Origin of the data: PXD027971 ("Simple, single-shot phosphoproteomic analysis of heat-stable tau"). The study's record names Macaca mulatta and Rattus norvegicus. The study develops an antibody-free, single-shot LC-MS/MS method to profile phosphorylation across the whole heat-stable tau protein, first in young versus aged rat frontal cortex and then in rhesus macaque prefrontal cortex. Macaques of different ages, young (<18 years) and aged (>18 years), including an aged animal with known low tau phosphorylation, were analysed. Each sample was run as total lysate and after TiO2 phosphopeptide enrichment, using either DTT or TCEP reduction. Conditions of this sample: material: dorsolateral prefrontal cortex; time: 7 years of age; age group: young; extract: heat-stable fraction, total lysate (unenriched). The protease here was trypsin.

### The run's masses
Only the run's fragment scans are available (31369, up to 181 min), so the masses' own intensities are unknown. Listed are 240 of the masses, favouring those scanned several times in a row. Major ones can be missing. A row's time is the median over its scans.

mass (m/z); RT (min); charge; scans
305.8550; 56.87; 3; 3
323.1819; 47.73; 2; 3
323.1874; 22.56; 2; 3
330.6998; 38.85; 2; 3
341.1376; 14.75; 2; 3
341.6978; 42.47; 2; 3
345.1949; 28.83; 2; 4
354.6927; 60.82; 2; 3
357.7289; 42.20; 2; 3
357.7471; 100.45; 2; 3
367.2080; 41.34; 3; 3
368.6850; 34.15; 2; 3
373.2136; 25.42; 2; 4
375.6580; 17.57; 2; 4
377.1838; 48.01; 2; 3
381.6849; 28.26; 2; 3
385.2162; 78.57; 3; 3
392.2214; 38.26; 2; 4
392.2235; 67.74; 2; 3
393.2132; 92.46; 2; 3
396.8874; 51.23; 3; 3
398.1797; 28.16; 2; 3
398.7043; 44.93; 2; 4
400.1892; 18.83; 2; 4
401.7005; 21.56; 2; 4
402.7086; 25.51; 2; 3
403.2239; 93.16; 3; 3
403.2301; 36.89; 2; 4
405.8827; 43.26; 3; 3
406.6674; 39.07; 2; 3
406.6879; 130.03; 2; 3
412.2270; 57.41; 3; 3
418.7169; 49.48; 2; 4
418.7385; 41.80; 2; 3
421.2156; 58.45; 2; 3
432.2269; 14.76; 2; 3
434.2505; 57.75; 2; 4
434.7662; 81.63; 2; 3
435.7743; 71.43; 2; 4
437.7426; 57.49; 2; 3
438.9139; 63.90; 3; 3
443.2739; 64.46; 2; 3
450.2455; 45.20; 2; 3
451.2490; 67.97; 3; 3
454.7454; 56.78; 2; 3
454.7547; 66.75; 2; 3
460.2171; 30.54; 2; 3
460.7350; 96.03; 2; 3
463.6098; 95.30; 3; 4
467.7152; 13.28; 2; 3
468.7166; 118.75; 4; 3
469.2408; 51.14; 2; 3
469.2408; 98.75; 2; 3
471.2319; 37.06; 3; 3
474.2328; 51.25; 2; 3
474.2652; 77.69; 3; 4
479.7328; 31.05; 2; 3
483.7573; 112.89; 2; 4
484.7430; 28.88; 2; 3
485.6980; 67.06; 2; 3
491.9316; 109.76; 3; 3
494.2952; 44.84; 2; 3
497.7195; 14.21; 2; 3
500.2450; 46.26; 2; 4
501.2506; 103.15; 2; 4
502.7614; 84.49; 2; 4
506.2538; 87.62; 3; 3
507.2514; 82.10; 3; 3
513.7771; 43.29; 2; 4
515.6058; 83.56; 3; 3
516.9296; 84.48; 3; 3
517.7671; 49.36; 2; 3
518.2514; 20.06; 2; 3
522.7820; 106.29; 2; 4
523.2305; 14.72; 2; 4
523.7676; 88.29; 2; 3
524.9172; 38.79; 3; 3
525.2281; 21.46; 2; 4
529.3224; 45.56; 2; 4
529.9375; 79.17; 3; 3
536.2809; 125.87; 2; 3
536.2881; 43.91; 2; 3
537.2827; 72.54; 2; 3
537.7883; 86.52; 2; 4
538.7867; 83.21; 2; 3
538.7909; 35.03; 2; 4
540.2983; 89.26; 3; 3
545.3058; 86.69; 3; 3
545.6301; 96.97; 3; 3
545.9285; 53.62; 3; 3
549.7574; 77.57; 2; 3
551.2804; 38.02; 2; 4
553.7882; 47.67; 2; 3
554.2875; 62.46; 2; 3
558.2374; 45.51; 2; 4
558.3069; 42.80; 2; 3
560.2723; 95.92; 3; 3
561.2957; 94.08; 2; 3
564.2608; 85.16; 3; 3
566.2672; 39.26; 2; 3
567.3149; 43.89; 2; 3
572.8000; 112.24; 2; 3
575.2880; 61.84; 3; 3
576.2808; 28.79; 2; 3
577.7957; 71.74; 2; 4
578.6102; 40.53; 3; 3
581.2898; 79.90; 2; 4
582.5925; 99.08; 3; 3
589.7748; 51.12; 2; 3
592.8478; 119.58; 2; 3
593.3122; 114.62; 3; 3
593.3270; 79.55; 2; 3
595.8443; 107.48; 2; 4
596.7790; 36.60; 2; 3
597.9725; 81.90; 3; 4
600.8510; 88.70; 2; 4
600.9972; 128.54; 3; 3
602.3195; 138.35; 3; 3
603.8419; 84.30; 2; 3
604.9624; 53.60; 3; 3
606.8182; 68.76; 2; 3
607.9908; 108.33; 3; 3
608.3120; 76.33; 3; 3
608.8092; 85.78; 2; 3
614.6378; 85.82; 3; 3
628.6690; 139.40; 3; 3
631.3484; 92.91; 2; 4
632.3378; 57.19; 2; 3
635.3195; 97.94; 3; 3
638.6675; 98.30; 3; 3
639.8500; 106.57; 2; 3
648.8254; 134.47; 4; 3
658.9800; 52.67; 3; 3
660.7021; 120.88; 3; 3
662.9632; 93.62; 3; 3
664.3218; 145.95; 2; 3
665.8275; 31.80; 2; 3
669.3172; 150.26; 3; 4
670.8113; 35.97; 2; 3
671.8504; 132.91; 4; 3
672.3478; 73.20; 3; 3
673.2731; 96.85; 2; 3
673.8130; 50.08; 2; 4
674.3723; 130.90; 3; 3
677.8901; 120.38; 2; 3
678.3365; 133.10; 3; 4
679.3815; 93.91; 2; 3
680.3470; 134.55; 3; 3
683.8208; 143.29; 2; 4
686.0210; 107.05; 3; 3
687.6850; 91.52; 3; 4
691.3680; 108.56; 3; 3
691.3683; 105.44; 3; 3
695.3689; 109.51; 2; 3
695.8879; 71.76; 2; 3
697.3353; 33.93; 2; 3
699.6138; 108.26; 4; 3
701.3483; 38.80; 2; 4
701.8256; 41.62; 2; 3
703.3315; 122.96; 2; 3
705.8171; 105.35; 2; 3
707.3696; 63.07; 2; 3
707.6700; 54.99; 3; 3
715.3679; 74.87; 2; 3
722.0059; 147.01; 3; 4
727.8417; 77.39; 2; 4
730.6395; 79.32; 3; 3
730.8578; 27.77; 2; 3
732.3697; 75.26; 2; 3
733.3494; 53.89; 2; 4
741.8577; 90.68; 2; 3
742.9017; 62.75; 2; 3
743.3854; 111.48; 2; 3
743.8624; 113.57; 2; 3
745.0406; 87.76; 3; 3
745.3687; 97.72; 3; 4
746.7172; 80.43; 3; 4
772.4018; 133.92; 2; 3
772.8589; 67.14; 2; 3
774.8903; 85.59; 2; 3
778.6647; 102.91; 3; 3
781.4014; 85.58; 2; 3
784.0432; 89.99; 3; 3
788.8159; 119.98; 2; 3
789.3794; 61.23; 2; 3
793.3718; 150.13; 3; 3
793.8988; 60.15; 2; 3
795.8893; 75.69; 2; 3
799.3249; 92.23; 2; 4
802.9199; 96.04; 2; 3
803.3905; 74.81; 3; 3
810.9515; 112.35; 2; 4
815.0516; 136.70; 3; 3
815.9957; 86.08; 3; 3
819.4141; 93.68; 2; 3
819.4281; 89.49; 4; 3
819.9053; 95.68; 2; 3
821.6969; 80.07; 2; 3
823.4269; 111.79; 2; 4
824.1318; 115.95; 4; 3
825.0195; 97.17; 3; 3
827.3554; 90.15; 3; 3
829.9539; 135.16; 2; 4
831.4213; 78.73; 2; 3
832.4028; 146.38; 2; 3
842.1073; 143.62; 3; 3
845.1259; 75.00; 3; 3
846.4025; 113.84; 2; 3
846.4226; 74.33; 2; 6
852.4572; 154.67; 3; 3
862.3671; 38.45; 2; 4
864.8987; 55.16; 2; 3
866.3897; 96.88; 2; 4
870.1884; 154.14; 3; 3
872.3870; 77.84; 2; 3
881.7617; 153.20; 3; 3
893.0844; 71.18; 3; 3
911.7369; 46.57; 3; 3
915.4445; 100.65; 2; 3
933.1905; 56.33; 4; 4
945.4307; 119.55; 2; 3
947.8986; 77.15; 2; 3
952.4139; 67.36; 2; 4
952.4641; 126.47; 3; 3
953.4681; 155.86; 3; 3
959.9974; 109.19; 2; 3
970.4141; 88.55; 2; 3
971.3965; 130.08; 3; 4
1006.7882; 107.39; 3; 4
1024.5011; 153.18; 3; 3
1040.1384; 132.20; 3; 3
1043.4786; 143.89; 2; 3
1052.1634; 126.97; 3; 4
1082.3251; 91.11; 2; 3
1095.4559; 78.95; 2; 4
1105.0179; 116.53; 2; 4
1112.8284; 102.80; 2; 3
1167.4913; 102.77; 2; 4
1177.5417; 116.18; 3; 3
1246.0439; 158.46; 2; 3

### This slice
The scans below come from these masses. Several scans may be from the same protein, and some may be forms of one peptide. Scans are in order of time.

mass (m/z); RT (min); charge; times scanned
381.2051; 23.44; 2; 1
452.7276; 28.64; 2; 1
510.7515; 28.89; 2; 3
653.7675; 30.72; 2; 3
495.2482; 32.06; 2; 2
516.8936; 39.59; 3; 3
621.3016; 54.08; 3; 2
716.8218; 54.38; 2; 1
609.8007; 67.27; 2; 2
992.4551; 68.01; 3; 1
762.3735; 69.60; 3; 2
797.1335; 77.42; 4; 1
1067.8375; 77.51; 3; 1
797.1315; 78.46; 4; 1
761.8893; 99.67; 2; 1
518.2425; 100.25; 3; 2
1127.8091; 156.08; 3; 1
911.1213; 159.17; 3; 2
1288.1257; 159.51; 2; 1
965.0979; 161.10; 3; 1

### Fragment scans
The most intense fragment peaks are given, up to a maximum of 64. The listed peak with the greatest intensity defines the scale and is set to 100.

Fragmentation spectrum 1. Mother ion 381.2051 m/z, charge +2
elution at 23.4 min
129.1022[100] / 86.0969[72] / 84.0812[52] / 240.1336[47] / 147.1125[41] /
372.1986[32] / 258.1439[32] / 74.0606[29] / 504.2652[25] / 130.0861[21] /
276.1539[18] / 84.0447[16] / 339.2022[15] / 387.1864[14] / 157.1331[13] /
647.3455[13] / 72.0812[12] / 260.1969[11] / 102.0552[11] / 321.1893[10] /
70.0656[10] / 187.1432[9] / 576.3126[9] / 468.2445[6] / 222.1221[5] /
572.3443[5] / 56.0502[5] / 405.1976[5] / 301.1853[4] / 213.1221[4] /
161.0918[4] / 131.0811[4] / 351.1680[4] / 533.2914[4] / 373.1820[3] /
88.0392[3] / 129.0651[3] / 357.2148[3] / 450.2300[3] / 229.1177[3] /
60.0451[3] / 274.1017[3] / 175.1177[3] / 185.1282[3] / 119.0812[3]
Candidates:
1. SGLVEEK (0.90)
From: Uncharacterized protein (A0A5F8AQB7)
What each peak is:
129.1022[100] "y1-H2O" / 86.0969[72] "immonium L/I" / 84.0812[52] "immonium K-NH3" / 240.1336[47] "b3-H2O" / 147.1125[41] "y1" /
372.1986[32] "p-H2O^2" / 258.1439[32] "b3" / 74.0606[29] "?" / 504.2652[25] "y4" / 130.0861[21] "y1-NH3" /
276.1539[18] "y2" / 84.0447[16] "immonium E-H2O" / 339.2022[15] "b4-H2O" / 387.1864[14] "y3-H2O" / 157.1331[13] "?" /
647.3455[13] "?" / 72.0812[12] "immonium V" / 260.1969[11] "?" / 102.0552[11] "immonium E" / 321.1893[10] "?" /
70.0656[10] "?" / 187.1432[9] "?" / 576.3126[9] "?" / 468.2445[6] "b5-H2O" / 222.1221[5] "?" /
572.3443[5] "?" / 56.0502[5] "?" / 405.1976[5] "y3" / 301.1853[4] "?" / 213.1221[4] "?" /
161.0918[4] "?" / 131.0811[4] "?" / 351.1680[4] "?" / 533.2914[4] "?" / 373.1820[3] "?" /
88.0392[3] "?" / 129.0651[3] "?" / 357.2148[3] "b4" / 450.2300[3] "?" / 229.1177[3] "int(VE)" /
60.0451[3] "a1" / 274.1017[3] "?" / 175.1177[3] "?" / 185.1282[3] "?" / 119.0812[3] "?"

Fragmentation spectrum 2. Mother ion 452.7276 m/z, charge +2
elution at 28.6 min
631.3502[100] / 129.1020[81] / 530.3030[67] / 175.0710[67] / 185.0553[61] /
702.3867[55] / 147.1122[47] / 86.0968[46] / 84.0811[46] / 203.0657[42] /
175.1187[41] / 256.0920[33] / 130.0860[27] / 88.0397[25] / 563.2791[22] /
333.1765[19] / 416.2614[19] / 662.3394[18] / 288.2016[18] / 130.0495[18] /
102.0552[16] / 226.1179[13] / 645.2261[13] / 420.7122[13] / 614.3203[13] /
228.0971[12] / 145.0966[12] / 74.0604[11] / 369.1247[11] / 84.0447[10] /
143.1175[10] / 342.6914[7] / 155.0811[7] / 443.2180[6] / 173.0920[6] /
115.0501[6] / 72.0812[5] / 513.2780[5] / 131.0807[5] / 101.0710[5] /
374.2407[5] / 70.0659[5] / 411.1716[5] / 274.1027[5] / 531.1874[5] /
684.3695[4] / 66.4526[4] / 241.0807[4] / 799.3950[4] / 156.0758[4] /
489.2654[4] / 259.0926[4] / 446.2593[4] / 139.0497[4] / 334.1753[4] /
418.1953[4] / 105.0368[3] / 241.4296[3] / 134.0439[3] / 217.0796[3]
Candidates:
1. DSATNQIR (0.99)
From: Receptor-type tyrosine-protein phosphatase zeta (PTPRZ1, F7DJJ9)
What each peak is:
631.3502[100] "y5" / 129.1020[81] "?" / 530.3030[67] "y4" / 175.0710[67] "a2" / 185.0553[61] "b2-H2O" /
702.3867[55] "y6" / 147.1122[47] "?" / 86.0968[46] "immonium L/I" / 84.0811[46] "?" / 203.0657[42] "b2" /
175.1187[41] "y1" / 256.0920[33] "b3-H2O" / 130.0860[27] "?" / 88.0397[25] "a1" / 563.2791[22] "?" /
333.1765[19] "?" / 416.2614[19] "y3" / 662.3394[18] "?" / 288.2016[18] "y2" / 130.0495[18] "?" /
102.0552[16] "?" / 226.1179[13] "?" / 645.2261[13] "?" / 420.7122[13] "?" / 614.3203[13] "y5-NH3" /
228.0971[12] "?" / 145.0966[12] "int(AT-CO)" / 74.0604[11] "immonium T" / 369.1247[11] "?" / 84.0447[10] "immonium Q-NH3" /
143.1175[10] "?" / 342.6914[7] "y6-H2O^2" / 155.0811[7] "int(AT-H2O)" / 443.2180[6] "?" / 173.0920[6] "int(AT)" /
115.0501[6] "?" / 72.0812[5] "?" / 513.2780[5] "y4-NH3" / 131.0807[5] "?" / 101.0710[5] "immonium Q" /
374.2407[5] "?" / 70.0659[5] "?" / 411.1716[5] "?" / 274.1027[5] "b3" / 531.1874[5] "?" /
684.3695[4] "?" / 66.4526[4] "?" / 241.0807[4] "?" / 799.3950[4] "?" / 156.0758[4] "?" /
489.2654[4] "?" / 259.0926[4] "?" / 446.2593[4] "?" / 139.0497[4] "?" / 334.1753[4] "?" /
418.1953[4] "?" / 105.0368[3] "?" / 241.4296[3] "?" / 134.0439[3] "?" / 217.0796[3] "?"

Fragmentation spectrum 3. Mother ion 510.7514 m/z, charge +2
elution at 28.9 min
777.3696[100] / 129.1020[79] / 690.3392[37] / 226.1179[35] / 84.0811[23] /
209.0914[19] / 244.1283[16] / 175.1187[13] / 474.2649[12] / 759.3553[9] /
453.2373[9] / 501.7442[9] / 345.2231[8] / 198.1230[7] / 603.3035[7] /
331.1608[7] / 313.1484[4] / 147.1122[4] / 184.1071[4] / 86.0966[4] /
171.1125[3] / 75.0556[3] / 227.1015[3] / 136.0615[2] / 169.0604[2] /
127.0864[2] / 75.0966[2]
Candidates:
1. DKSSEEAVR (0.99)
From: Tubulin polymerization-promoting protein (TPPP, F6YD17)
What each peak is:
777.3696[100] "y7" / 129.1020[79] "?" / 690.3392[37] "y6" / 226.1179[35] "b2-H2O" / 84.0811[23] "immonium K-NH3" /
209.0914[19] "?" / 244.1283[16] "b2" / 175.1187[13] "y1" / 474.2649[12] "y4" / 759.3553[9] "y7-H2O" /
453.2373[9] "y8^2" / 501.7442[9] "p-H2O^2" / 345.2231[8] "y3" / 198.1230[7] "?" / 603.3035[7] "y5" /
331.1608[7] "b3" / 313.1484[4] "b3-H2O" / 147.1122[4] "?" / 184.1071[4] "?" / 86.0966[4] "?" /
171.1125[3] "int(AV)" / 75.0556[3] "?" / 227.1015[3] "b2-NH3" / 136.0615[2] "?" / 169.0604[2] "?" /
127.0864[2] "?" / 75.0966[2] "?"

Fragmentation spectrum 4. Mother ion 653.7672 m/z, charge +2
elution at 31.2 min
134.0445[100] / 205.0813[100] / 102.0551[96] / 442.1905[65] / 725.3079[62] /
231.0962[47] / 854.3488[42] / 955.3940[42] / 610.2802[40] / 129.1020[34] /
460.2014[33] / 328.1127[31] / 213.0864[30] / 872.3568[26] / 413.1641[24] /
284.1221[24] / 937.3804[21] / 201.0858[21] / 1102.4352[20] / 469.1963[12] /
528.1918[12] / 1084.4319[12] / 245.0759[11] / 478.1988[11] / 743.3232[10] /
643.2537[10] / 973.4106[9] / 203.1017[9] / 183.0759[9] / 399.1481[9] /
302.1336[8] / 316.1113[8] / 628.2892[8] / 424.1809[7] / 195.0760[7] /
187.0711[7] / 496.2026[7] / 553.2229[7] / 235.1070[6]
Candidates:
1. ESKDPADETEAD (0.99)
From: Stathmin (EGK_00403, G7MHQ3)
What each peak is:
134.0445[100] "y1" / 205.0813[100] "y2" / 102.0551[96] "a1" / 442.1905[65] "b4-H2O" / 725.3079[62] "b7-H2O" /
231.0962[47] "int(ET)" / 854.3488[42] "b8-H2O" / 955.3940[42] "b9-H2O" / 610.2802[40] "b6-H2O" / 129.1020[34] "?" /
460.2014[33] "b4" / 328.1127[31] "?" / 213.0864[30] "int(DP)" / 872.3568[26] "b8" / 413.1641[24] "int(PADE)" /
284.1221[24] "int(DPA)" / 937.3804[21] "?" / 201.0858[21] "int(EA)" / 1102.4352[20] "b10" / 469.1963[12] "?" /
528.1918[12] "?" / 1084.4319[12] "b10-H2O" / 245.0759[11] "int(DE)" / 478.1988[11] "b9-H2O^2" / 743.3232[10] "b7" /
643.2537[10] "int(PADETE)" / 973.4106[9] "b9" / 203.1017[9] "int(ET-CO)" / 183.0759[9] "int(EA-H2O)" / 399.1481[9] "int(DPAD)" /
302.1336[8] "int(TEA)" / 316.1113[8] "y3-H2O" / 628.2892[8] "b6" / 424.1809[7] "?" / 195.0760[7] "?" /
187.0711[7] "y2-H2O" / 496.2026[7] "?" / 553.2229[7] "?" / 235.1070[6] "?"

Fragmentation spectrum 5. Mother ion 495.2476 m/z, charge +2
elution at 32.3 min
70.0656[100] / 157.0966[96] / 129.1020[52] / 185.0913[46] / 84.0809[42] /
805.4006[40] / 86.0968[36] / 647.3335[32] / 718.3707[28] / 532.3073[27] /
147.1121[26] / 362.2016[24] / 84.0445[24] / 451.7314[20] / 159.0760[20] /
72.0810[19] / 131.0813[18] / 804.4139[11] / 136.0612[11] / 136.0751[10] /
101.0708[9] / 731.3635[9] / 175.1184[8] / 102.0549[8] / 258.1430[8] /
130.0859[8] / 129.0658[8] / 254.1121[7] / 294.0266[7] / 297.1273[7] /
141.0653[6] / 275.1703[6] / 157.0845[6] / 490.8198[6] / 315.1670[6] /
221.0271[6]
Candidates:
1. SPSAN[Deamidated]GLSQK (0.99)
From: Receptor-type tyrosine-protein phosphatase zeta (PTPRZ1, F7DJJ9)
What each peak is:
70.0656[100] "immonium P" / 157.0966[96] "a2" / 129.1020[52] "y1-H2O" / 185.0913[46] "b2" / 84.0809[42] "immonium K-NH3" /
805.4006[40] "y8" / 86.0968[36] "immonium L/I" / 647.3335[32] "y6" / 718.3707[28] "y7" / 532.3073[27] "y5" /
147.1121[26] "y1" / 362.2016[24] "y3" / 84.0445[24] "immonium Q-NH3" / 451.7314[20] "y9^2" / 159.0760[20] "int(SA)" /
72.0810[19] "?" / 131.0813[18] "int(SA-CO)" / 804.4139[11] "?" / 136.0612[11] "?" / 136.0751[10] "?" /
101.0708[9] "immonium Q" / 731.3635[9] "?" / 175.1184[8] "?" / 102.0549[8] "?" / 258.1430[8] "y2-NH3" /
130.0859[8] "y1-NH3" / 129.0658[8] "?" / 254.1121[7] "b3-H2O" / 294.0266[7] "?" / 297.1273[7] "?" /
141.0653[6] "int(SA-H2O)" / 275.1703[6] "y2" / 157.0845[6] "?" / 490.8198[6] "?" / 315.1670[6] "y6-H2O^2" /
221.0271[6] "?"

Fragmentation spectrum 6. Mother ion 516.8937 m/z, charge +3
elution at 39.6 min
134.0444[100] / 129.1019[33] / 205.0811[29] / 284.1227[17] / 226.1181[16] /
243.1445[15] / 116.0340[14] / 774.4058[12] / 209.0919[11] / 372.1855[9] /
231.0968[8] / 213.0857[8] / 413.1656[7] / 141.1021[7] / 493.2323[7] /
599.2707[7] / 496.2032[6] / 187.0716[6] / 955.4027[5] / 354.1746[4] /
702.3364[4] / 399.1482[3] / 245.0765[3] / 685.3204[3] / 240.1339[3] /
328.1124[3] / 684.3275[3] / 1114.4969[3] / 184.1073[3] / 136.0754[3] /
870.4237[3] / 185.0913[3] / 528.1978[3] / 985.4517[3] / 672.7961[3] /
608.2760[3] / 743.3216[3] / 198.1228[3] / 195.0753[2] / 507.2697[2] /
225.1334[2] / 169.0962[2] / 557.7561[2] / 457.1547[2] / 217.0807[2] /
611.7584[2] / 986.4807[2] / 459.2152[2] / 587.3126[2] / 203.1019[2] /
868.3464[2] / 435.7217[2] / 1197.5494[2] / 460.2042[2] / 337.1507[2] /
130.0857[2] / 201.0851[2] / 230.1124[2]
Against scan 4, the neutral mass is about 242.14 Da heavier. The peaks in common include that scan's y1 and y2. Shifted by that mass: scan 4's b4 to 702.3364 (b6 here), b6 to 870.4237 (b8 here), b7 to 985.4517 (b9 here), b8 to 1114.4969 (b10 here).
Candidates:
1. NKESKDPADETEAD (0.99)
From: Stathmin (EGK_00403, G7MHQ3)
What each peak is:
134.0444[100] "y1" / 129.1019[33] "?" / 205.0811[29] "y2" / 284.1227[17] "int(DPA)" / 226.1181[16] "b2-NH3" /
243.1445[15] "b2" / 116.0340[14] "y1-H2O" / 774.4058[12] "?" / 209.0919[11] "?" / 372.1855[9] "b3" /
231.0968[8] "int(ET)" / 213.0857[8] "int(DP)" / 413.1656[7] "int(PADE)" / 141.1021[7] "int(PA-CO)" / 493.2323[7] "b9^2" /
599.2707[7] "b11-H2O^2" / 496.2032[6] "?" / 187.0716[6] "y2-H2O" / 955.4027[5] "?" / 354.1746[4] "b3-H2O" /
702.3364[4] "b6" / 399.1482[3] "int(DPAD)" / 245.0765[3] "int(DE)" / 685.3204[3] "b6-NH3" / 240.1339[3] "?" /
328.1124[3] "?" / 684.3275[3] "b6-H2O" / 1114.4969[3] "b10" / 184.1073[3] "?" / 136.0754[3] "?" /
870.4237[3] "b8" / 185.0913[3] "int(DP-CO)" / 528.1978[3] "?" / 985.4517[3] "b9" / 672.7961[3] "b12^2" /
608.2760[3] "b11^2" / 743.3216[3] "?" / 198.1228[3] "?" / 195.0753[2] "?" / 507.2697[2] "?" /
225.1334[2] "b2-H2O" / 169.0962[2] "int(PA)" / 557.7561[2] "b10^2" / 457.1547[2] "?" / 217.0807[2] "int(ES)" /
611.7584[2] "?" / 986.4807[2] "?" / 459.2152[2] "b4" / 587.3126[2] "b5" / 203.1019[2] "int(ET-CO)" /
868.3464[2] "?" / 435.7217[2] "b8^2" / 1197.5494[2] "?" / 460.2042[2] "int(ESKD)" / 337.1507[2] "?" /
130.0857[2] "?" / 201.0851[2] "int(EA)" / 230.1124[2] "b4^2"

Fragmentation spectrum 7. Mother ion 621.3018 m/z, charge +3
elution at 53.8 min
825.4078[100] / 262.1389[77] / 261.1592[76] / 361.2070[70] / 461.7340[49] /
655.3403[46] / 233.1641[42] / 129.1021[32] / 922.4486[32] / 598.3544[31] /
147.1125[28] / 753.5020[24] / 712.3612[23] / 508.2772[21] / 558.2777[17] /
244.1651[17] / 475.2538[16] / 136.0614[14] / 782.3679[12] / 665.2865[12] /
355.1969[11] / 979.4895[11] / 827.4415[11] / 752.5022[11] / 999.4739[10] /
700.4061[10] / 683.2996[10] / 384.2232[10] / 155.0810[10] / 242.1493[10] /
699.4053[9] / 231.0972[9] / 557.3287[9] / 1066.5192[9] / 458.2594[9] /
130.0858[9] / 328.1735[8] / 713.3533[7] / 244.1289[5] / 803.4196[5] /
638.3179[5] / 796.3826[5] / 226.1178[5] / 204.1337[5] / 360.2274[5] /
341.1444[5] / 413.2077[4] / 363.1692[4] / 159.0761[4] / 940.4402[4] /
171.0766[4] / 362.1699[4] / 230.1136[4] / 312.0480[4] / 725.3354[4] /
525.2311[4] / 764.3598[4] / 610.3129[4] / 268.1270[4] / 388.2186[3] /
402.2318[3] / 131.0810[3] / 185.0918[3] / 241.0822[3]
Candidates:
1. TGPP[Oxidation]GP[Oxidation]SGISGPP[Oxidation]GPP[Oxidation]GPSGK (0.40)
2. TGP[Oxidation]P[Oxidation]GPSGISGPP[Oxidation]GPP[Oxidation]GPSGK (0.30)
The site of the modification is ambiguous.
From: Collagen alpha-2(I) chain (COL1A2, H9Z2D1), if the peptide is right
What each peak is (best match):
825.4078[100] "y9" / 262.1389[77] "?" / 261.1592[76] "?" / 361.2070[70] "?" / 461.7340[49] "y10^2" /
655.3403[46] "y7" / 233.1641[42] "?" / 129.1021[32] "y1-H2O" / 922.4486[32] "?" / 598.3544[31] "?" /
147.1125[28] "y1" / 753.5020[24] "?" / 712.3612[23] "y8" / 508.2772[21] "?" / 558.2777[17] "?" /
244.1651[17] "?" / 475.2538[16] "?" / 136.0614[14] "?" / 782.3679[12] "?" / 665.2865[12] "b8-H2O" /
355.1969[11] "int(ISGP)" / 979.4895[11] "y11" / 827.4415[11] "?" / 752.5022[11] "?" / 999.4739[10] "?" /
700.4061[10] "?" / 683.2996[10] "b8" / 384.2232[10] "?" / 155.0810[10] "?" / 242.1493[10] "?" /
699.4053[9] "?" / 231.0972[9] "?" / 557.3287[9] "?" / 1066.5192[9] "y12" / 458.2594[9] "?" /
130.0858[9] "y1-NH3" / 328.1735[8] "y7^2" / 713.3533[7] "?" / 244.1289[5] "?" / 803.4196[5] "?" /
638.3179[5] "y7-NH3" / 796.3826[5] "b9" / 226.1178[5] "?" / 204.1337[5] "y2" / 360.2274[5] "?" /
341.1444[5] "?" / 413.2077[4] "y9^2" / 363.1692[4] "?" / 159.0761[4] "b2" / 940.4402[4] "b11" /
171.0766[4] "?" / 362.1699[4] "?" / 230.1136[4] "?" / 312.0480[4] "?" / 725.3354[4] "?" /
525.2311[4] "int(PP[Oxidation]GP[Oxidation]SG)" / 764.3598[4] "?" / 610.3129[4] "?" / 268.1270[4] "int(GPP[Oxidation])" / 388.2186[3] "y4" /
402.2318[3] "?" / 131.0810[3] "a2" / 185.0918[3] "?" / 241.0822[3] "?"

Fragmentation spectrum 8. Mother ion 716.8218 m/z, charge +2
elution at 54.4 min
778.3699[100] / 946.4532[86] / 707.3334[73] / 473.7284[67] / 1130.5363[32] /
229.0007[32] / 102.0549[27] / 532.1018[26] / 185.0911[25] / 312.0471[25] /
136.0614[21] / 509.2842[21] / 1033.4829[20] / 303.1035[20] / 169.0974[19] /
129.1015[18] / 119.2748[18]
Candidates:
1. [Acetyl]-MEPSPAAGGSETTR (0.90)
From: Probable proton-coupled zinc antiporter SLC30A3 (SLC30A3, H9FN88)
What each peak is:
778.3699[100] "y8" / 946.4532[86] "y10" / 707.3334[73] "y7" / 473.7284[67] "y10^2" / 1130.5363[32] "y12" /
229.0007[32] "?" / 102.0549[27] "immonium E" / 532.1018[26] "?" / 185.0911[25] "int(PS)" / 312.0471[25] "?" /
136.0614[21] "?" / 509.2842[21] "?" / 1033.4829[20] "y11" / 303.1035[20] "b2" / 169.0974[19] "int(PA)" /
129.1015[18] "?" / 119.2748[18] "?"

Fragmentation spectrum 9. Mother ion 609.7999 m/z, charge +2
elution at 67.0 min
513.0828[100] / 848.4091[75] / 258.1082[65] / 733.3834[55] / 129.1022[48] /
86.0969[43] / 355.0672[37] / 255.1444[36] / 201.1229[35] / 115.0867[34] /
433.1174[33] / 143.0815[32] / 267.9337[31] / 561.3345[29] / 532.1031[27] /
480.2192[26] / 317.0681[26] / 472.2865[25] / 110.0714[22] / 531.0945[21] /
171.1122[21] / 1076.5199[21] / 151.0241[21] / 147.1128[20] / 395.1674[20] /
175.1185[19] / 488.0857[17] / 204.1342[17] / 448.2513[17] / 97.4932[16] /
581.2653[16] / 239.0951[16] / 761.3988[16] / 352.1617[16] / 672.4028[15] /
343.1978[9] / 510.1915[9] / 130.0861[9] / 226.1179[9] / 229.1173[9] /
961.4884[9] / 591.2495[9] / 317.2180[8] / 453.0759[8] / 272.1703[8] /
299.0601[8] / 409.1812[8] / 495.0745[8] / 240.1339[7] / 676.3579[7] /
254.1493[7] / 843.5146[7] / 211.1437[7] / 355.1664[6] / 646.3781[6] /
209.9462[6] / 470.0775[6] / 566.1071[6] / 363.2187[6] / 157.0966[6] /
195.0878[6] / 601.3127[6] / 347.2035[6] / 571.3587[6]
Candidates:
1. AADLDGDLTATR (0.99)
From: Reticulocalbin-1 (RCN1, H9EU26)
What each peak is:
513.0828[100] "?" / 848.4091[75] "y8" / 258.1082[65] "b3" / 733.3834[55] "y7" / 129.1022[48] "?" /
86.0969[43] "immonium L/I" / 355.0672[37] "?" / 255.1444[36] "?" / 201.1229[35] "?" / 115.0867[34] "a2" /
433.1174[33] "?" / 143.0815[32] "b2" / 267.9337[31] "?" / 561.3345[29] "y5" / 532.1031[27] "?" /
480.2192[26] "?" / 317.0681[26] "?" / 472.2865[25] "?" / 110.0714[22] "?" / 531.0945[21] "?" /
171.1122[21] "?" / 1076.5199[21] "y10" / 151.0241[21] "?" / 147.1128[20] "?" / 395.1674[20] "?" /
175.1185[19] "y1" / 488.0857[17] "?" / 204.1342[17] "?" / 448.2513[17] "y4" / 97.4932[16] "?" /
581.2653[16] "?" / 239.0951[16] "?" / 761.3988[16] "?" / 352.1617[16] "?" / 672.4028[15] "?" /
343.1978[9] "?" / 510.1915[9] "?" / 130.0861[9] "?" / 226.1179[9] "?" / 229.1173[9] "?" /
961.4884[9] "y9" / 591.2495[9] "?" / 317.2180[8] "?" / 453.0759[8] "?" / 272.1703[8] "?" /
299.0601[8] "?" / 409.1812[8] "?" / 495.0745[8] "?" / 240.1339[7] "?" / 676.3579[7] "y6" /
254.1493[7] "?" / 843.5146[7] "?" / 211.1437[7] "?" / 355.1664[6] "?" / 646.3781[6] "?" /
209.9462[6] "?" / 470.0775[6] "?" / 566.1071[6] "?" / 363.2187[6] "?" / 157.0966[6] "?" /
195.0878[6] "?" / 601.3127[6] "?" / 347.2035[6] "y3" / 571.3587[6] "?"

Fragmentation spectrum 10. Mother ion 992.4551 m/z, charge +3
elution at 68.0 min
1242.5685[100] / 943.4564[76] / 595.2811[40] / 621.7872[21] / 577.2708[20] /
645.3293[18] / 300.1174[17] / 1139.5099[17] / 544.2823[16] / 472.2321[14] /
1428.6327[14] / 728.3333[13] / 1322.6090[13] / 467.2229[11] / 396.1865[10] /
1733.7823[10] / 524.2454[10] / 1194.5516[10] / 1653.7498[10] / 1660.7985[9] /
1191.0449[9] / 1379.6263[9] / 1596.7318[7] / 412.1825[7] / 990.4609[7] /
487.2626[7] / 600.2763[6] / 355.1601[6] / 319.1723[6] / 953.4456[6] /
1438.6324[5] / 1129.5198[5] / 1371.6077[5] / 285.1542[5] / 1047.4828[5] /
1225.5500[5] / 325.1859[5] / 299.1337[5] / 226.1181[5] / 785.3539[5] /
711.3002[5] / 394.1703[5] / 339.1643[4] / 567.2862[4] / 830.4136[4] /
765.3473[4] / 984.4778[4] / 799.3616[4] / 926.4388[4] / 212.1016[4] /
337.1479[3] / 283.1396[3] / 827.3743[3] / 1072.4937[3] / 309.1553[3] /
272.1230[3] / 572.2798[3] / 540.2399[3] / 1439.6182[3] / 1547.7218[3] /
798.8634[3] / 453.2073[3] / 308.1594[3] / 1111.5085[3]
Candidates:
1. GPP[Oxidation]GAAGAP[Oxidation]GPQGFQGPAGEP[Oxidation]GEP[Oxidation]GQTGPAGSR (0.70)
From: Collagen alpha-2(I) chain (COL1A2, H9Z2D1), if the peptide is right
What each peak is:
1242.5685[100] "y13" / 943.4564[76] "y10" / 595.2811[40] "b8" / 621.7872[21] "y13^2" / 577.2708[20] "b8-H2O" /
645.3293[18] "y7" / 300.1174[17] "int(GEP[Oxidation])" / 1139.5099[17] "?" / 544.2823[16] "y6" / 472.2321[14] "y10^2" /
1428.6327[14] "y15" / 728.3333[13] "?" / 1322.6090[13] "b15" / 467.2229[11] "b6" / 396.1865[10] "b5" /
1733.7823[10] "b20" / 524.2454[10] "b7" / 1194.5516[10] "b14" / 1653.7498[10] "y18" / 1660.7985[9] "?" /
1191.0449[9] "y25^2" / 1379.6263[9] "b16" / 1596.7318[7] "y17" / 412.1825[7] "?" / 990.4609[7] "b12" /
487.2626[7] "y5" / 600.2763[6] "int(P[Oxidation]GPQGF)" / 355.1601[6] "int(PAGE)" / 319.1723[6] "y3" / 953.4456[6] "?" /
1438.6324[5] "?" / 1129.5198[5] "y12" / 1371.6077[5] "y14" / 285.1542[5] "?" / 1047.4828[5] "b13" /
1225.5500[5] "y13-NH3" / 325.1859[5] "?" / 299.1337[5] "int(P[Oxidation]GQ)" / 226.1181[5] "int(PQ)" / 785.3539[5] "?" /
711.3002[5] "?" / 394.1703[5] "?" / 339.1643[4] "int(PP[Oxidation]GA)" / 567.2862[4] "a8" / 830.4136[4] "y9" /
765.3473[4] "b10" / 984.4778[4] "?" / 799.3616[4] "y17^2 M+1" / 926.4388[4] "y10-NH3" / 212.1016[4] "?" /
337.1479[3] "?" / 283.1396[3] "int(GPQ)" / 827.3743[3] "y18^2" / 1072.4937[3] "y11" / 309.1553[3] "?" /
272.1230[3] "?" / 572.2798[3] "?" / 540.2399[3] "?" / 1439.6182[3] "?" / 1547.7218[3] "b18" /
798.8634[3] "y17^2" / 453.2073[3] "int(P[Oxidation]GPQG)" / 308.1594[3] "?" / 1111.5085[3] "y12-H2O"

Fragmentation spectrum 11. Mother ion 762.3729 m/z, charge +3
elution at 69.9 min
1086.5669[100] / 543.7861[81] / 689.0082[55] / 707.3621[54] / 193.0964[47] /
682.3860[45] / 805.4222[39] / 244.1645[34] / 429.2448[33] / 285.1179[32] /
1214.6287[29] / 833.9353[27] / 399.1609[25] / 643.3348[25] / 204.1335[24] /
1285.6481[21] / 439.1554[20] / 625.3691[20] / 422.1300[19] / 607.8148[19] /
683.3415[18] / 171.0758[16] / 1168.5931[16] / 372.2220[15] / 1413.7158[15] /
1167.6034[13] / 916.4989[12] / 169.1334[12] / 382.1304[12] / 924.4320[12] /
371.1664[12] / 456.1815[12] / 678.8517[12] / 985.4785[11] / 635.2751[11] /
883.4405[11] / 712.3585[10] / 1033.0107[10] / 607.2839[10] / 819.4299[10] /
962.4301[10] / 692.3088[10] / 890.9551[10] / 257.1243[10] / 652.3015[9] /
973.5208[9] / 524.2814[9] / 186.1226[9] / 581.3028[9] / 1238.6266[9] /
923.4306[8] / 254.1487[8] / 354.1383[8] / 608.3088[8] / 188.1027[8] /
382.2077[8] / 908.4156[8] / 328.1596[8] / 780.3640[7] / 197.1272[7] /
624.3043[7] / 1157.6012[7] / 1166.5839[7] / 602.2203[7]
Candidates:
1. GYP[Oxidation]GNNGPVGAAGAP[Oxidation]GPHGPVGPAGK (0.70)
From: Collagen alpha-2(I) chain (COL1A2, H9Z2D1), if the peptide is right
What each peak is:
1086.5669[100] "y12" / 543.7861[81] "y12^2" / 689.0082[55] "y24^3" / 707.3621[54] "y17^2" / 193.0964[47] "a2" /
682.3860[45] "y8" / 805.4222[39] "y19^2" / 244.1645[34] "?" / 429.2448[33] "y5" / 285.1179[32] "int(P[Oxidation]GN)" /
1214.6287[29] "y14" / 833.9353[27] "y20^2" / 399.1609[25] "int(P[Oxidation]GNN)" / 643.3348[25] "y15^2" / 204.1335[24] "y2" /
1285.6481[21] "?" / 439.1554[20] "?" / 625.3691[20] "y7" / 422.1300[19] "?" / 607.8148[19] "y14^2" /
683.3415[18] "?" / 171.0758[16] "int(P[Oxidation]G)" / 1168.5931[16] "?" / 372.2220[15] "y4" / 1413.7158[15] "y17" /
1167.6034[13] "?" / 916.4989[12] "y10" / 169.1334[12] "int(PV-CO)" / 382.1304[12] "?" / 924.4320[12] "?" /
371.1664[12] "?" / 456.1815[12] "int(P[Oxidation]GNNG)" / 678.8517[12] "y16^2" / 985.4785[11] "?" / 635.2751[11] "?" /
883.4405[11] "?" / 712.3585[10] "?" / 1033.0107[10] "y24^2" / 607.2839[10] "?" / 819.4299[10] "?" /
962.4301[10] "?" / 692.3088[10] "?" / 890.9551[10] "y21^2" / 257.1243[10] "int(GAAG)" / 652.3015[9] "?" /
973.5208[9] "y11" / 524.2814[9] "?" / 186.1226[9] "y2-H2O" / 581.3028[9] "?" / 1238.6266[9] "?" /
923.4306[8] "?" / 254.1487[8] "int(GPV)" / 354.1383[8] "?" / 608.3088[8] "?" / 188.1027[8] "?" /
382.2077[8] "?" / 908.4156[8] "?" / 328.1596[8] "?" / 780.3640[7] "?" / 197.1272[7] "int(PV)" /
624.3043[7] "?" / 1157.6012[7] "y13" / 1166.5839[7] "?" / 602.2203[7] "b6-NH3"

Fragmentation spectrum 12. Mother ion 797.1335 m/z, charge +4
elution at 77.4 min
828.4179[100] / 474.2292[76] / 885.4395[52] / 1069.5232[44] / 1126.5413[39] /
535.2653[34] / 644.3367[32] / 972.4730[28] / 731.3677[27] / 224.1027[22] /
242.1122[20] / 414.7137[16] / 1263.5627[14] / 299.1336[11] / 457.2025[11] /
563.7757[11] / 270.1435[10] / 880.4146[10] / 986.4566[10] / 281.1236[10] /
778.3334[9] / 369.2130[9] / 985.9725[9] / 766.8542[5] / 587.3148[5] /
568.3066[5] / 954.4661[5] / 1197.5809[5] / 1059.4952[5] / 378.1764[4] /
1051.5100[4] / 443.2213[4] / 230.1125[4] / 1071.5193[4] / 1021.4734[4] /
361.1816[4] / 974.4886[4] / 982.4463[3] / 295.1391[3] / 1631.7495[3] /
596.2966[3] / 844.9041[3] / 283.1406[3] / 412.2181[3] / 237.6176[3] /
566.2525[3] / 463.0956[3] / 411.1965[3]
Candidates:
1. GPSGPP[Oxidation]GPDGNKGEP[Oxidation]GVVGAAGTAGPSGPSGLP[Oxidation]GER (0.75)
From: Collagen alpha-2(I) chain (COL1A2, H9Z2D1), if the peptide is right
What each peak is:
828.4179[100] "y8" / 474.2292[76] "y4" / 885.4395[52] "y9" / 1069.5232[44] "y11" / 1126.5413[39] "y12" /
535.2653[34] "y11^2" / 644.3367[32] "y6" / 972.4730[28] "y10" / 731.3677[27] "y7" / 224.1027[22] "b3-H2O" /
242.1122[20] "b3" / 414.7137[16] "y8^2" / 1263.5627[14] "b14" / 299.1336[11] "b4" / 457.2025[11] "y4-NH3" /
563.7757[11] "y12^2" / 270.1435[10] "int(P[Oxidation]GV)" / 880.4146[10] "b20^2" / 986.4566[10] "b23-NH3^2" / 281.1236[10] "b4-H2O" /
778.3334[9] "b9" / 369.2130[9] "int(P[Oxidation]GVV)" / 985.9725[9] "b23-H2O^2" / 766.8542[5] "b17^2" / 587.3148[5] "y5" /
568.3066[5] "?" / 954.4661[5] "y10-H2O" / 1197.5809[5] "y13" / 1059.4952[5] "b12-H2O" / 378.1764[4] "b5-H2O" /
1051.5100[4] "y11-H2O" / 443.2213[4] "y9^2" / 230.1125[4] "int(AGT)" / 1071.5193[4] "?" / 1021.4734[4] "b24-H2O^2" /
361.1816[4] "y3" / 974.4886[4] "?" / 982.4463[3] "?" / 295.1391[3] "?" / 1631.7495[3] "b18" /
596.2966[3] "?" / 844.9041[3] "b19^2" / 283.1406[3] "?" / 412.2181[3] "?" / 237.6176[3] "y4^2" /
566.2525[3] "b7" / 463.0956[3] "?" / 411.1965[3] "?"

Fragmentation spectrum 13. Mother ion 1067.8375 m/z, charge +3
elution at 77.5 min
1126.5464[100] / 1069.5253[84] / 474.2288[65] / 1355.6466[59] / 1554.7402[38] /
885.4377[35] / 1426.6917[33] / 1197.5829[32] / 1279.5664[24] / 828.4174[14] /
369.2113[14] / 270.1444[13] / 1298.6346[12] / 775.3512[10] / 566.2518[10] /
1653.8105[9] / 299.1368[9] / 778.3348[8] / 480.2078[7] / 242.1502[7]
Candidates:
1. GPSGPP[Oxidation]GP[Oxidation]DGNKGEP[Oxidation]GVVGAAGTAGPSGPSGLP[Oxidation]GER (0.25)
2. GPSGP[Oxidation]P[Oxidation]GPDGNKGEP[Oxidation]GVVGAAGTAGPSGPSGLP[Oxidation]GER (0.10)
The site of the modification is ambiguous.
From: Collagen alpha-2(I) chain (COL1A2, H9Z2D1), if the peptide is right
What each peak is (best match):
1126.5464[100] "y12" / 1069.5253[84] "y11" / 474.2288[65] "y4" / 1355.6466[59] "y15" / 1554.7402[38] "y18" /
885.4377[35] "y9" / 1426.6917[33] "y16" / 1197.5829[32] "y13" / 1279.5664[24] "b14" / 828.4174[14] "y8" /
369.2113[14] "int(P[Oxidation]GVV)" / 270.1444[13] "int(P[Oxidation]GV)" / 1298.6346[12] "y14" / 775.3512[10] "?" / 566.2518[10] "b7" /
1653.8105[9] "y19" / 299.1368[9] "b4" / 778.3348[8] "?" / 480.2078[7] "?" / 242.1502[7] "?"

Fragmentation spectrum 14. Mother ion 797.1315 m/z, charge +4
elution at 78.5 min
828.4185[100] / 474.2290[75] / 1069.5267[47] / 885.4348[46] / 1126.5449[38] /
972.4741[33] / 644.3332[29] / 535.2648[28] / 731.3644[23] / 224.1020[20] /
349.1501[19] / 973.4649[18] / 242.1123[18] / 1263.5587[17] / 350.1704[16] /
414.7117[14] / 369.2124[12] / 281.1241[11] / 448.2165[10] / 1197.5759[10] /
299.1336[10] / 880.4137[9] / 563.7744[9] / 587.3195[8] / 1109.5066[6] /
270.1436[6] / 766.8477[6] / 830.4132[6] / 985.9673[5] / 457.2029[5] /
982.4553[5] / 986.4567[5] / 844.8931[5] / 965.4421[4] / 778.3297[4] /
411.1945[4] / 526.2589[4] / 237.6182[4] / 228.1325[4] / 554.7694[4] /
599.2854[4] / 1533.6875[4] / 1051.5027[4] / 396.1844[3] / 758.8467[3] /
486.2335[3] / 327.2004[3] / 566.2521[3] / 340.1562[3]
Candidates:
1. GPSGPP[Oxidation]GPDGNKGEP[Oxidation]GVVGAAGTAGPSGPSGLP[Oxidation]GER (0.70)
From: Collagen alpha-2(I) chain (COL1A2, H9Z2D1), if the peptide is right
What each peak is:
828.4185[100] "y8" / 474.2290[75] "y4" / 1069.5267[47] "y11" / 885.4348[46] "y9" / 1126.5449[38] "y12" /
972.4741[33] "y10" / 644.3332[29] "y6" / 535.2648[28] "y11^2" / 731.3644[23] "y7" / 224.1020[20] "b3-H2O" /
349.1501[19] "?" / 973.4649[18] "?" / 242.1123[18] "b3" / 1263.5587[17] "b14" / 350.1704[16] "?" /
414.7117[14] "y8^2" / 369.2124[12] "int(P[Oxidation]GVV)" / 281.1241[11] "b4-H2O" / 448.2165[10] "?" / 1197.5759[10] "y13" /
299.1336[10] "b4" / 880.4137[9] "b20^2" / 563.7744[9] "y12^2" / 587.3195[8] "y5" / 1109.5066[6] "y12-NH3" /
270.1436[6] "int(P[Oxidation]GV)" / 766.8477[6] "b17^2" / 830.4132[6] "?" / 985.9673[5] "b23-H2O^2" / 457.2029[5] "y4-NH3" /
982.4553[5] "?" / 986.4567[5] "b23-NH3^2" / 844.8931[5] "b19^2" / 965.4421[4] "?" / 778.3297[4] "b9" /
411.1945[4] "?" / 526.2589[4] "y11-H2O^2" / 237.6182[4] "y4^2" / 228.1325[4] "int(VGA)" / 554.7694[4] "y12-H2O^2" /
599.2854[4] "?" / 1533.6875[4] "?" / 1051.5027[4] "y11-H2O" / 396.1844[3] "b5" / 758.8467[3] "?" /
486.2335[3] "?" / 327.2004[3] "int(VVGA)" / 566.2521[3] "b7" / 340.1562[3] "?"

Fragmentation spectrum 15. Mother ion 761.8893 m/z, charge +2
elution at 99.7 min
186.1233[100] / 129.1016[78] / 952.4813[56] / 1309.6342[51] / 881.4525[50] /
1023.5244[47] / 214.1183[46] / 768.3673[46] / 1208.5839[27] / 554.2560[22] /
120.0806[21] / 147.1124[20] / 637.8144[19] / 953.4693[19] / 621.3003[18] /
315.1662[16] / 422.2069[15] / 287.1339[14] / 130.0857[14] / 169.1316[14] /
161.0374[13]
Candidates:
1. NVTGQAALFQASGMK (0.99)
From: Phosphatase and actin regulator (PHACTR3, F7GM42)
What each peak is:
186.1233[100] "a2" / 129.1016[78] "y1-H2O" / 952.4813[56] "y9" / 1309.6342[51] "?" / 881.4525[50] "y8" /
1023.5244[47] "y10" / 214.1183[46] "b2" / 768.3673[46] "y7" / 1208.5839[27] "?" / 554.2560[22] "b6-NH3" /
120.0806[21] "immonium F" / 147.1124[20] "y1" / 637.8144[19] "?" / 953.4693[19] "?" / 621.3003[18] "y6" /
315.1662[16] "b3" / 422.2069[15] "y4" / 287.1339[14] "int(TGQ)" / 130.0857[14] "y1-NH3" / 169.1316[14] "?" /
161.0374[13] "?"

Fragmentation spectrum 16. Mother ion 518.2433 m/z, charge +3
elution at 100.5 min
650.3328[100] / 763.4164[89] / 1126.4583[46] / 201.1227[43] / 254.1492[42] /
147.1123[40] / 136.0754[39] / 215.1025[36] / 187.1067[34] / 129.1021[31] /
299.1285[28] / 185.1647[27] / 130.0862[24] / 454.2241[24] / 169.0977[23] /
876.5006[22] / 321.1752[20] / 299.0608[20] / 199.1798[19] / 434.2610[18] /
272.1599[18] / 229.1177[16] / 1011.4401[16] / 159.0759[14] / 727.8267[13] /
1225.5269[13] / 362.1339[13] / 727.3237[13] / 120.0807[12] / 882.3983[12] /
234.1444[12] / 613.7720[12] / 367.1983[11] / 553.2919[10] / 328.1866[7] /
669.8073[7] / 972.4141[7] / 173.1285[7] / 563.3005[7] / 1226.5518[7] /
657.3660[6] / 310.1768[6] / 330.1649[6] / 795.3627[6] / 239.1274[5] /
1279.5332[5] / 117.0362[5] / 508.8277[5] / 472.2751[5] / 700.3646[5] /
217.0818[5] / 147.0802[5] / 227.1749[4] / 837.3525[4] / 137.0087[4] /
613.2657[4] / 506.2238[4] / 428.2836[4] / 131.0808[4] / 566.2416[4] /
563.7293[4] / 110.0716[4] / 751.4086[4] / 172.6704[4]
Candidates: unassigned

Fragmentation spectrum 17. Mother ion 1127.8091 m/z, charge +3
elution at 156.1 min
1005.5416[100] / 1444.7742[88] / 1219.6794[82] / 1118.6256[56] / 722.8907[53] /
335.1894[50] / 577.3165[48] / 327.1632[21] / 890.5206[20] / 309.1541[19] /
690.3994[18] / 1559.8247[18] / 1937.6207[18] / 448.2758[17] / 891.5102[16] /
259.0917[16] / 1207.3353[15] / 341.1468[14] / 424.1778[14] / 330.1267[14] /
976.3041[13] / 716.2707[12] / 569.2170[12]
Candidates:
1. EAEGAEEGGEEDDDEEMDPQTIDSLIELSTK (0.90)
From: VGF nerve growth factor inducible (VGF, F6QHR1)
What each peak is:
1005.5416[100] "y9" / 1444.7742[88] "y13" / 1219.6794[82] "y11" / 1118.6256[56] "y10" / 722.8907[53] "y13^2" /
335.1894[50] "y3" / 577.3165[48] "y5" / 327.1632[21] "int(PQT)" / 890.5206[20] "y8" / 309.1541[19] "int(PQT-H2O)" /
690.3994[18] "y6" / 1559.8247[18] "y14" / 1937.6207[18] "b18" / 448.2758[17] "y4" / 891.5102[16] "?" /
259.0917[16] "int(EE)" / 1207.3353[15] "?" / 341.1468[14] "int(DPQ)" / 424.1778[14] "?" / 330.1267[14] "b3" /
976.3041[13] "?" / 716.2707[12] "b7" / 569.2170[12] "b6-H2O"

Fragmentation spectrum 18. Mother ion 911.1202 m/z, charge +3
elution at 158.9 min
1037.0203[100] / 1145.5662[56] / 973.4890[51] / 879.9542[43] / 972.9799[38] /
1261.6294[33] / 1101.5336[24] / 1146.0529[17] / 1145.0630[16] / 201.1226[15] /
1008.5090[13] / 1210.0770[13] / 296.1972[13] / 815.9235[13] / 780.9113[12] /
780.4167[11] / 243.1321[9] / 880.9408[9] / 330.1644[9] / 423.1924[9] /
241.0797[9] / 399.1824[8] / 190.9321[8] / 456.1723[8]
Candidates:
1. LSLESEGAGEGAAAAPELSALEEAFRR (0.90)
From: Tubulin polymerization-promoting protein (TPPP, F6YD17)
What each peak is:
1037.0203[100] "y21^2" / 1145.5662[56] "?" / 973.4890[51] "y19^2 M+1" / 879.9542[43] "y17^2" / 972.9799[38] "y19^2" /
1261.6294[33] "?" / 1101.5336[24] "y22^2" / 1146.0529[17] "?" / 1145.0630[16] "y23^2" / 201.1226[15] "b2" /
1008.5090[13] "y20^2" / 1210.0770[13] "?" / 296.1972[13] "b3-H2O" / 815.9235[13] "y15^2" / 780.9113[12] "y14^2 M+1" /
780.4167[11] "y14^2" / 243.1321[9] "int(LE)" / 880.9408[9] "?" / 330.1644[9] "int(SLE)" / 423.1924[9] "?" /
241.0797[9] "?" / 399.1824[8] "?" / 190.9321[8] "?" / 456.1723[8] "?"

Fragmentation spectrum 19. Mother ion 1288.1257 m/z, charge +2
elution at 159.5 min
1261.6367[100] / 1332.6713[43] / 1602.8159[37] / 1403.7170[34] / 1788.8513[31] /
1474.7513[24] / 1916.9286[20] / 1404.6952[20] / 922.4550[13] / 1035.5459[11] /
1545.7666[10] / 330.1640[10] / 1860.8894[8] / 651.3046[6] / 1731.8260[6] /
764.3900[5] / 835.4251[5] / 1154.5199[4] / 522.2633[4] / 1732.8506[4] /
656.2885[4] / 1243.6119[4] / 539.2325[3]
Candidates:
1. LSLESEGAGEGAAAAPELSALEEAFR (0.99)
From: Tubulin polymerization-promoting protein (TPPP, F6YD17)
What each peak is:
1261.6367[100] "y11" / 1332.6713[43] "y12" / 1602.8159[37] "y16" / 1403.7170[34] "y13" / 1788.8513[31] "y18" /
1474.7513[24] "y14" / 1916.9286[20] "y20" / 1404.6952[20] "?" / 922.4550[13] "y8" / 1035.5459[11] "y9" /
1545.7666[10] "y15" / 330.1640[10] "int(SLE)" / 1860.8894[8] "?" / 651.3046[6] "y5" / 1731.8260[6] "y17" /
764.3900[5] "y6" / 835.4251[5] "y7" / 1154.5199[4] "b13-H2O" / 522.2633[4] "y4" / 1732.8506[4] "?" /
656.2885[4] "?" / 1243.6119[4] "y11-H2O" / 539.2325[3] "?"

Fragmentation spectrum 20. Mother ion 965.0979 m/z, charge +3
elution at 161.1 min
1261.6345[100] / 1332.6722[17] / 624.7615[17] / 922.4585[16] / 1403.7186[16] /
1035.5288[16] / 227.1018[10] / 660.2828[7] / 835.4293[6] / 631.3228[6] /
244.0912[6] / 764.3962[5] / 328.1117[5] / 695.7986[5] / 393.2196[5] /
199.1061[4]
Candidates:
1. RLS[Phospho]LES[Phospho]EGAGEGAAAAPELSALEEAFR with an M+2 precursor (0.90)
From: Tubulin polymerization-promoting protein (TPPP, F6YD17)
What each peak is:
1261.6345[100] "y11" / 1332.6722[17] "y12" / 624.7615[17] "b12-H3PO4^2" / 922.4585[16] "y8" / 1403.7186[16] "y13" /
1035.5288[16] "y9" / 227.1018[10] "int(PE)" / 660.2828[7] "b13-H3PO4^2" / 835.4293[6] "y7" / 631.3228[6] "y11^2" /
244.0912[6] "int(GEG)" / 764.3962[5] "y6" / 328.1117[5] "?" / 695.7986[5] "b14-H3PO4^2" / 393.2196[5] "y3" /
199.1061[4] "int(PE-CO)"

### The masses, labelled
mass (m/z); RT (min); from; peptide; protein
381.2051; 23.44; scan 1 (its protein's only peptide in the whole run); SGLVEEK; Uncharacterized protein (A0A5F8AQB7) (rests on one peptide)
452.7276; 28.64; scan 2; DSATNQIR; PTPRZ1
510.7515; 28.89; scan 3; DKSSEEAVR; TPPP
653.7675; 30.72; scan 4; ESKDPADETEAD; Stathmin (G7MHQ3)
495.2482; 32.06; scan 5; SPSAN[Deamidated]GLSQK; PTPRZ1
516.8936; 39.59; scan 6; NKESKDPADETEAD; Stathmin (G7MHQ3)
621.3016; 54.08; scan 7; TGPP[Oxidation]GP[Oxidation]SGISGPP[Oxidation]GPP[Oxidation]GPSGK (only a guess); COL1A2, if the peptide is right
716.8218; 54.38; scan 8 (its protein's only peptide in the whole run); [Acetyl]-MEPSPAAGGSETTR; SLC30A3 (rests on one peptide)
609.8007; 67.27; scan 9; AADLDGDLTATR; RCN1
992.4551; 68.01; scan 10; GPP[Oxidation]GAAGAP[Oxidation]GPQGFQGPAGEP[Oxidation]GEP[Oxidation]GQTGPAGSR (uncertain); COL1A2, if the peptide is right
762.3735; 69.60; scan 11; GYP[Oxidation]GNNGPVGAAGAP[Oxidation]GPHGPVGPAGK (uncertain); COL1A2, if the peptide is right
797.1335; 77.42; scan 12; GPSGPP[Oxidation]GPDGNKGEP[Oxidation]GVVGAAGTAGPSGPSGLP[Oxidation]GER (uncertain); COL1A2, if the peptide is right
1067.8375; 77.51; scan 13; GPSGPP[Oxidation]GP[Oxidation]DGNKGEP[Oxidation]GVVGAAGTAGPSGPSGLP[Oxidation]GER (only a guess); COL1A2, if the peptide is right
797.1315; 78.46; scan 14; GPSGPP[Oxidation]GPDGNKGEP[Oxidation]GVVGAAGTAGPSGPSGLP[Oxidation]GER (uncertain); COL1A2, if the peptide is right
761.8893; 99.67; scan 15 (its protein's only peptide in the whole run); NVTGQAALFQASGMK; PHACTR3 (rests on one peptide)
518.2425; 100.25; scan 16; unknown; -
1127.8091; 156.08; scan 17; EAEGAEEGGEEDDDEEMDPQTIDSLIELSTK; VGF
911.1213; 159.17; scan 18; LSLESEGAGEGAAAAPELSALEEAFRR; TPPP
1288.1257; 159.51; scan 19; LSLESEGAGEGAAAAPELSALEEAFR; TPPP
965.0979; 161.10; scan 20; RLS[Phospho]LES[Phospho]EGAGEGAAAAPELSALEEAFR with an M+2 precursor; TPPP

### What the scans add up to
- Scans 2 and 5: 2 peptides of Receptor-type tyrosine-protein phosphatase zeta (PTPRZ1, F7DJJ9). These scans cover residues 448-455 and 1509-1518 of its 2319 residues.
- Scans 3, 18, 19 and 20: 4 peptides of Tubulin polymerization-promoting protein (TPPP, F6YD17). These scans cover residues 30-57 and 130-138 of its 219 residues.
- Scans 4 and 6: 2 peptides of Stathmin (EGK_00403, G7MHQ3). These scans cover residues 135-148 of its 148 residues.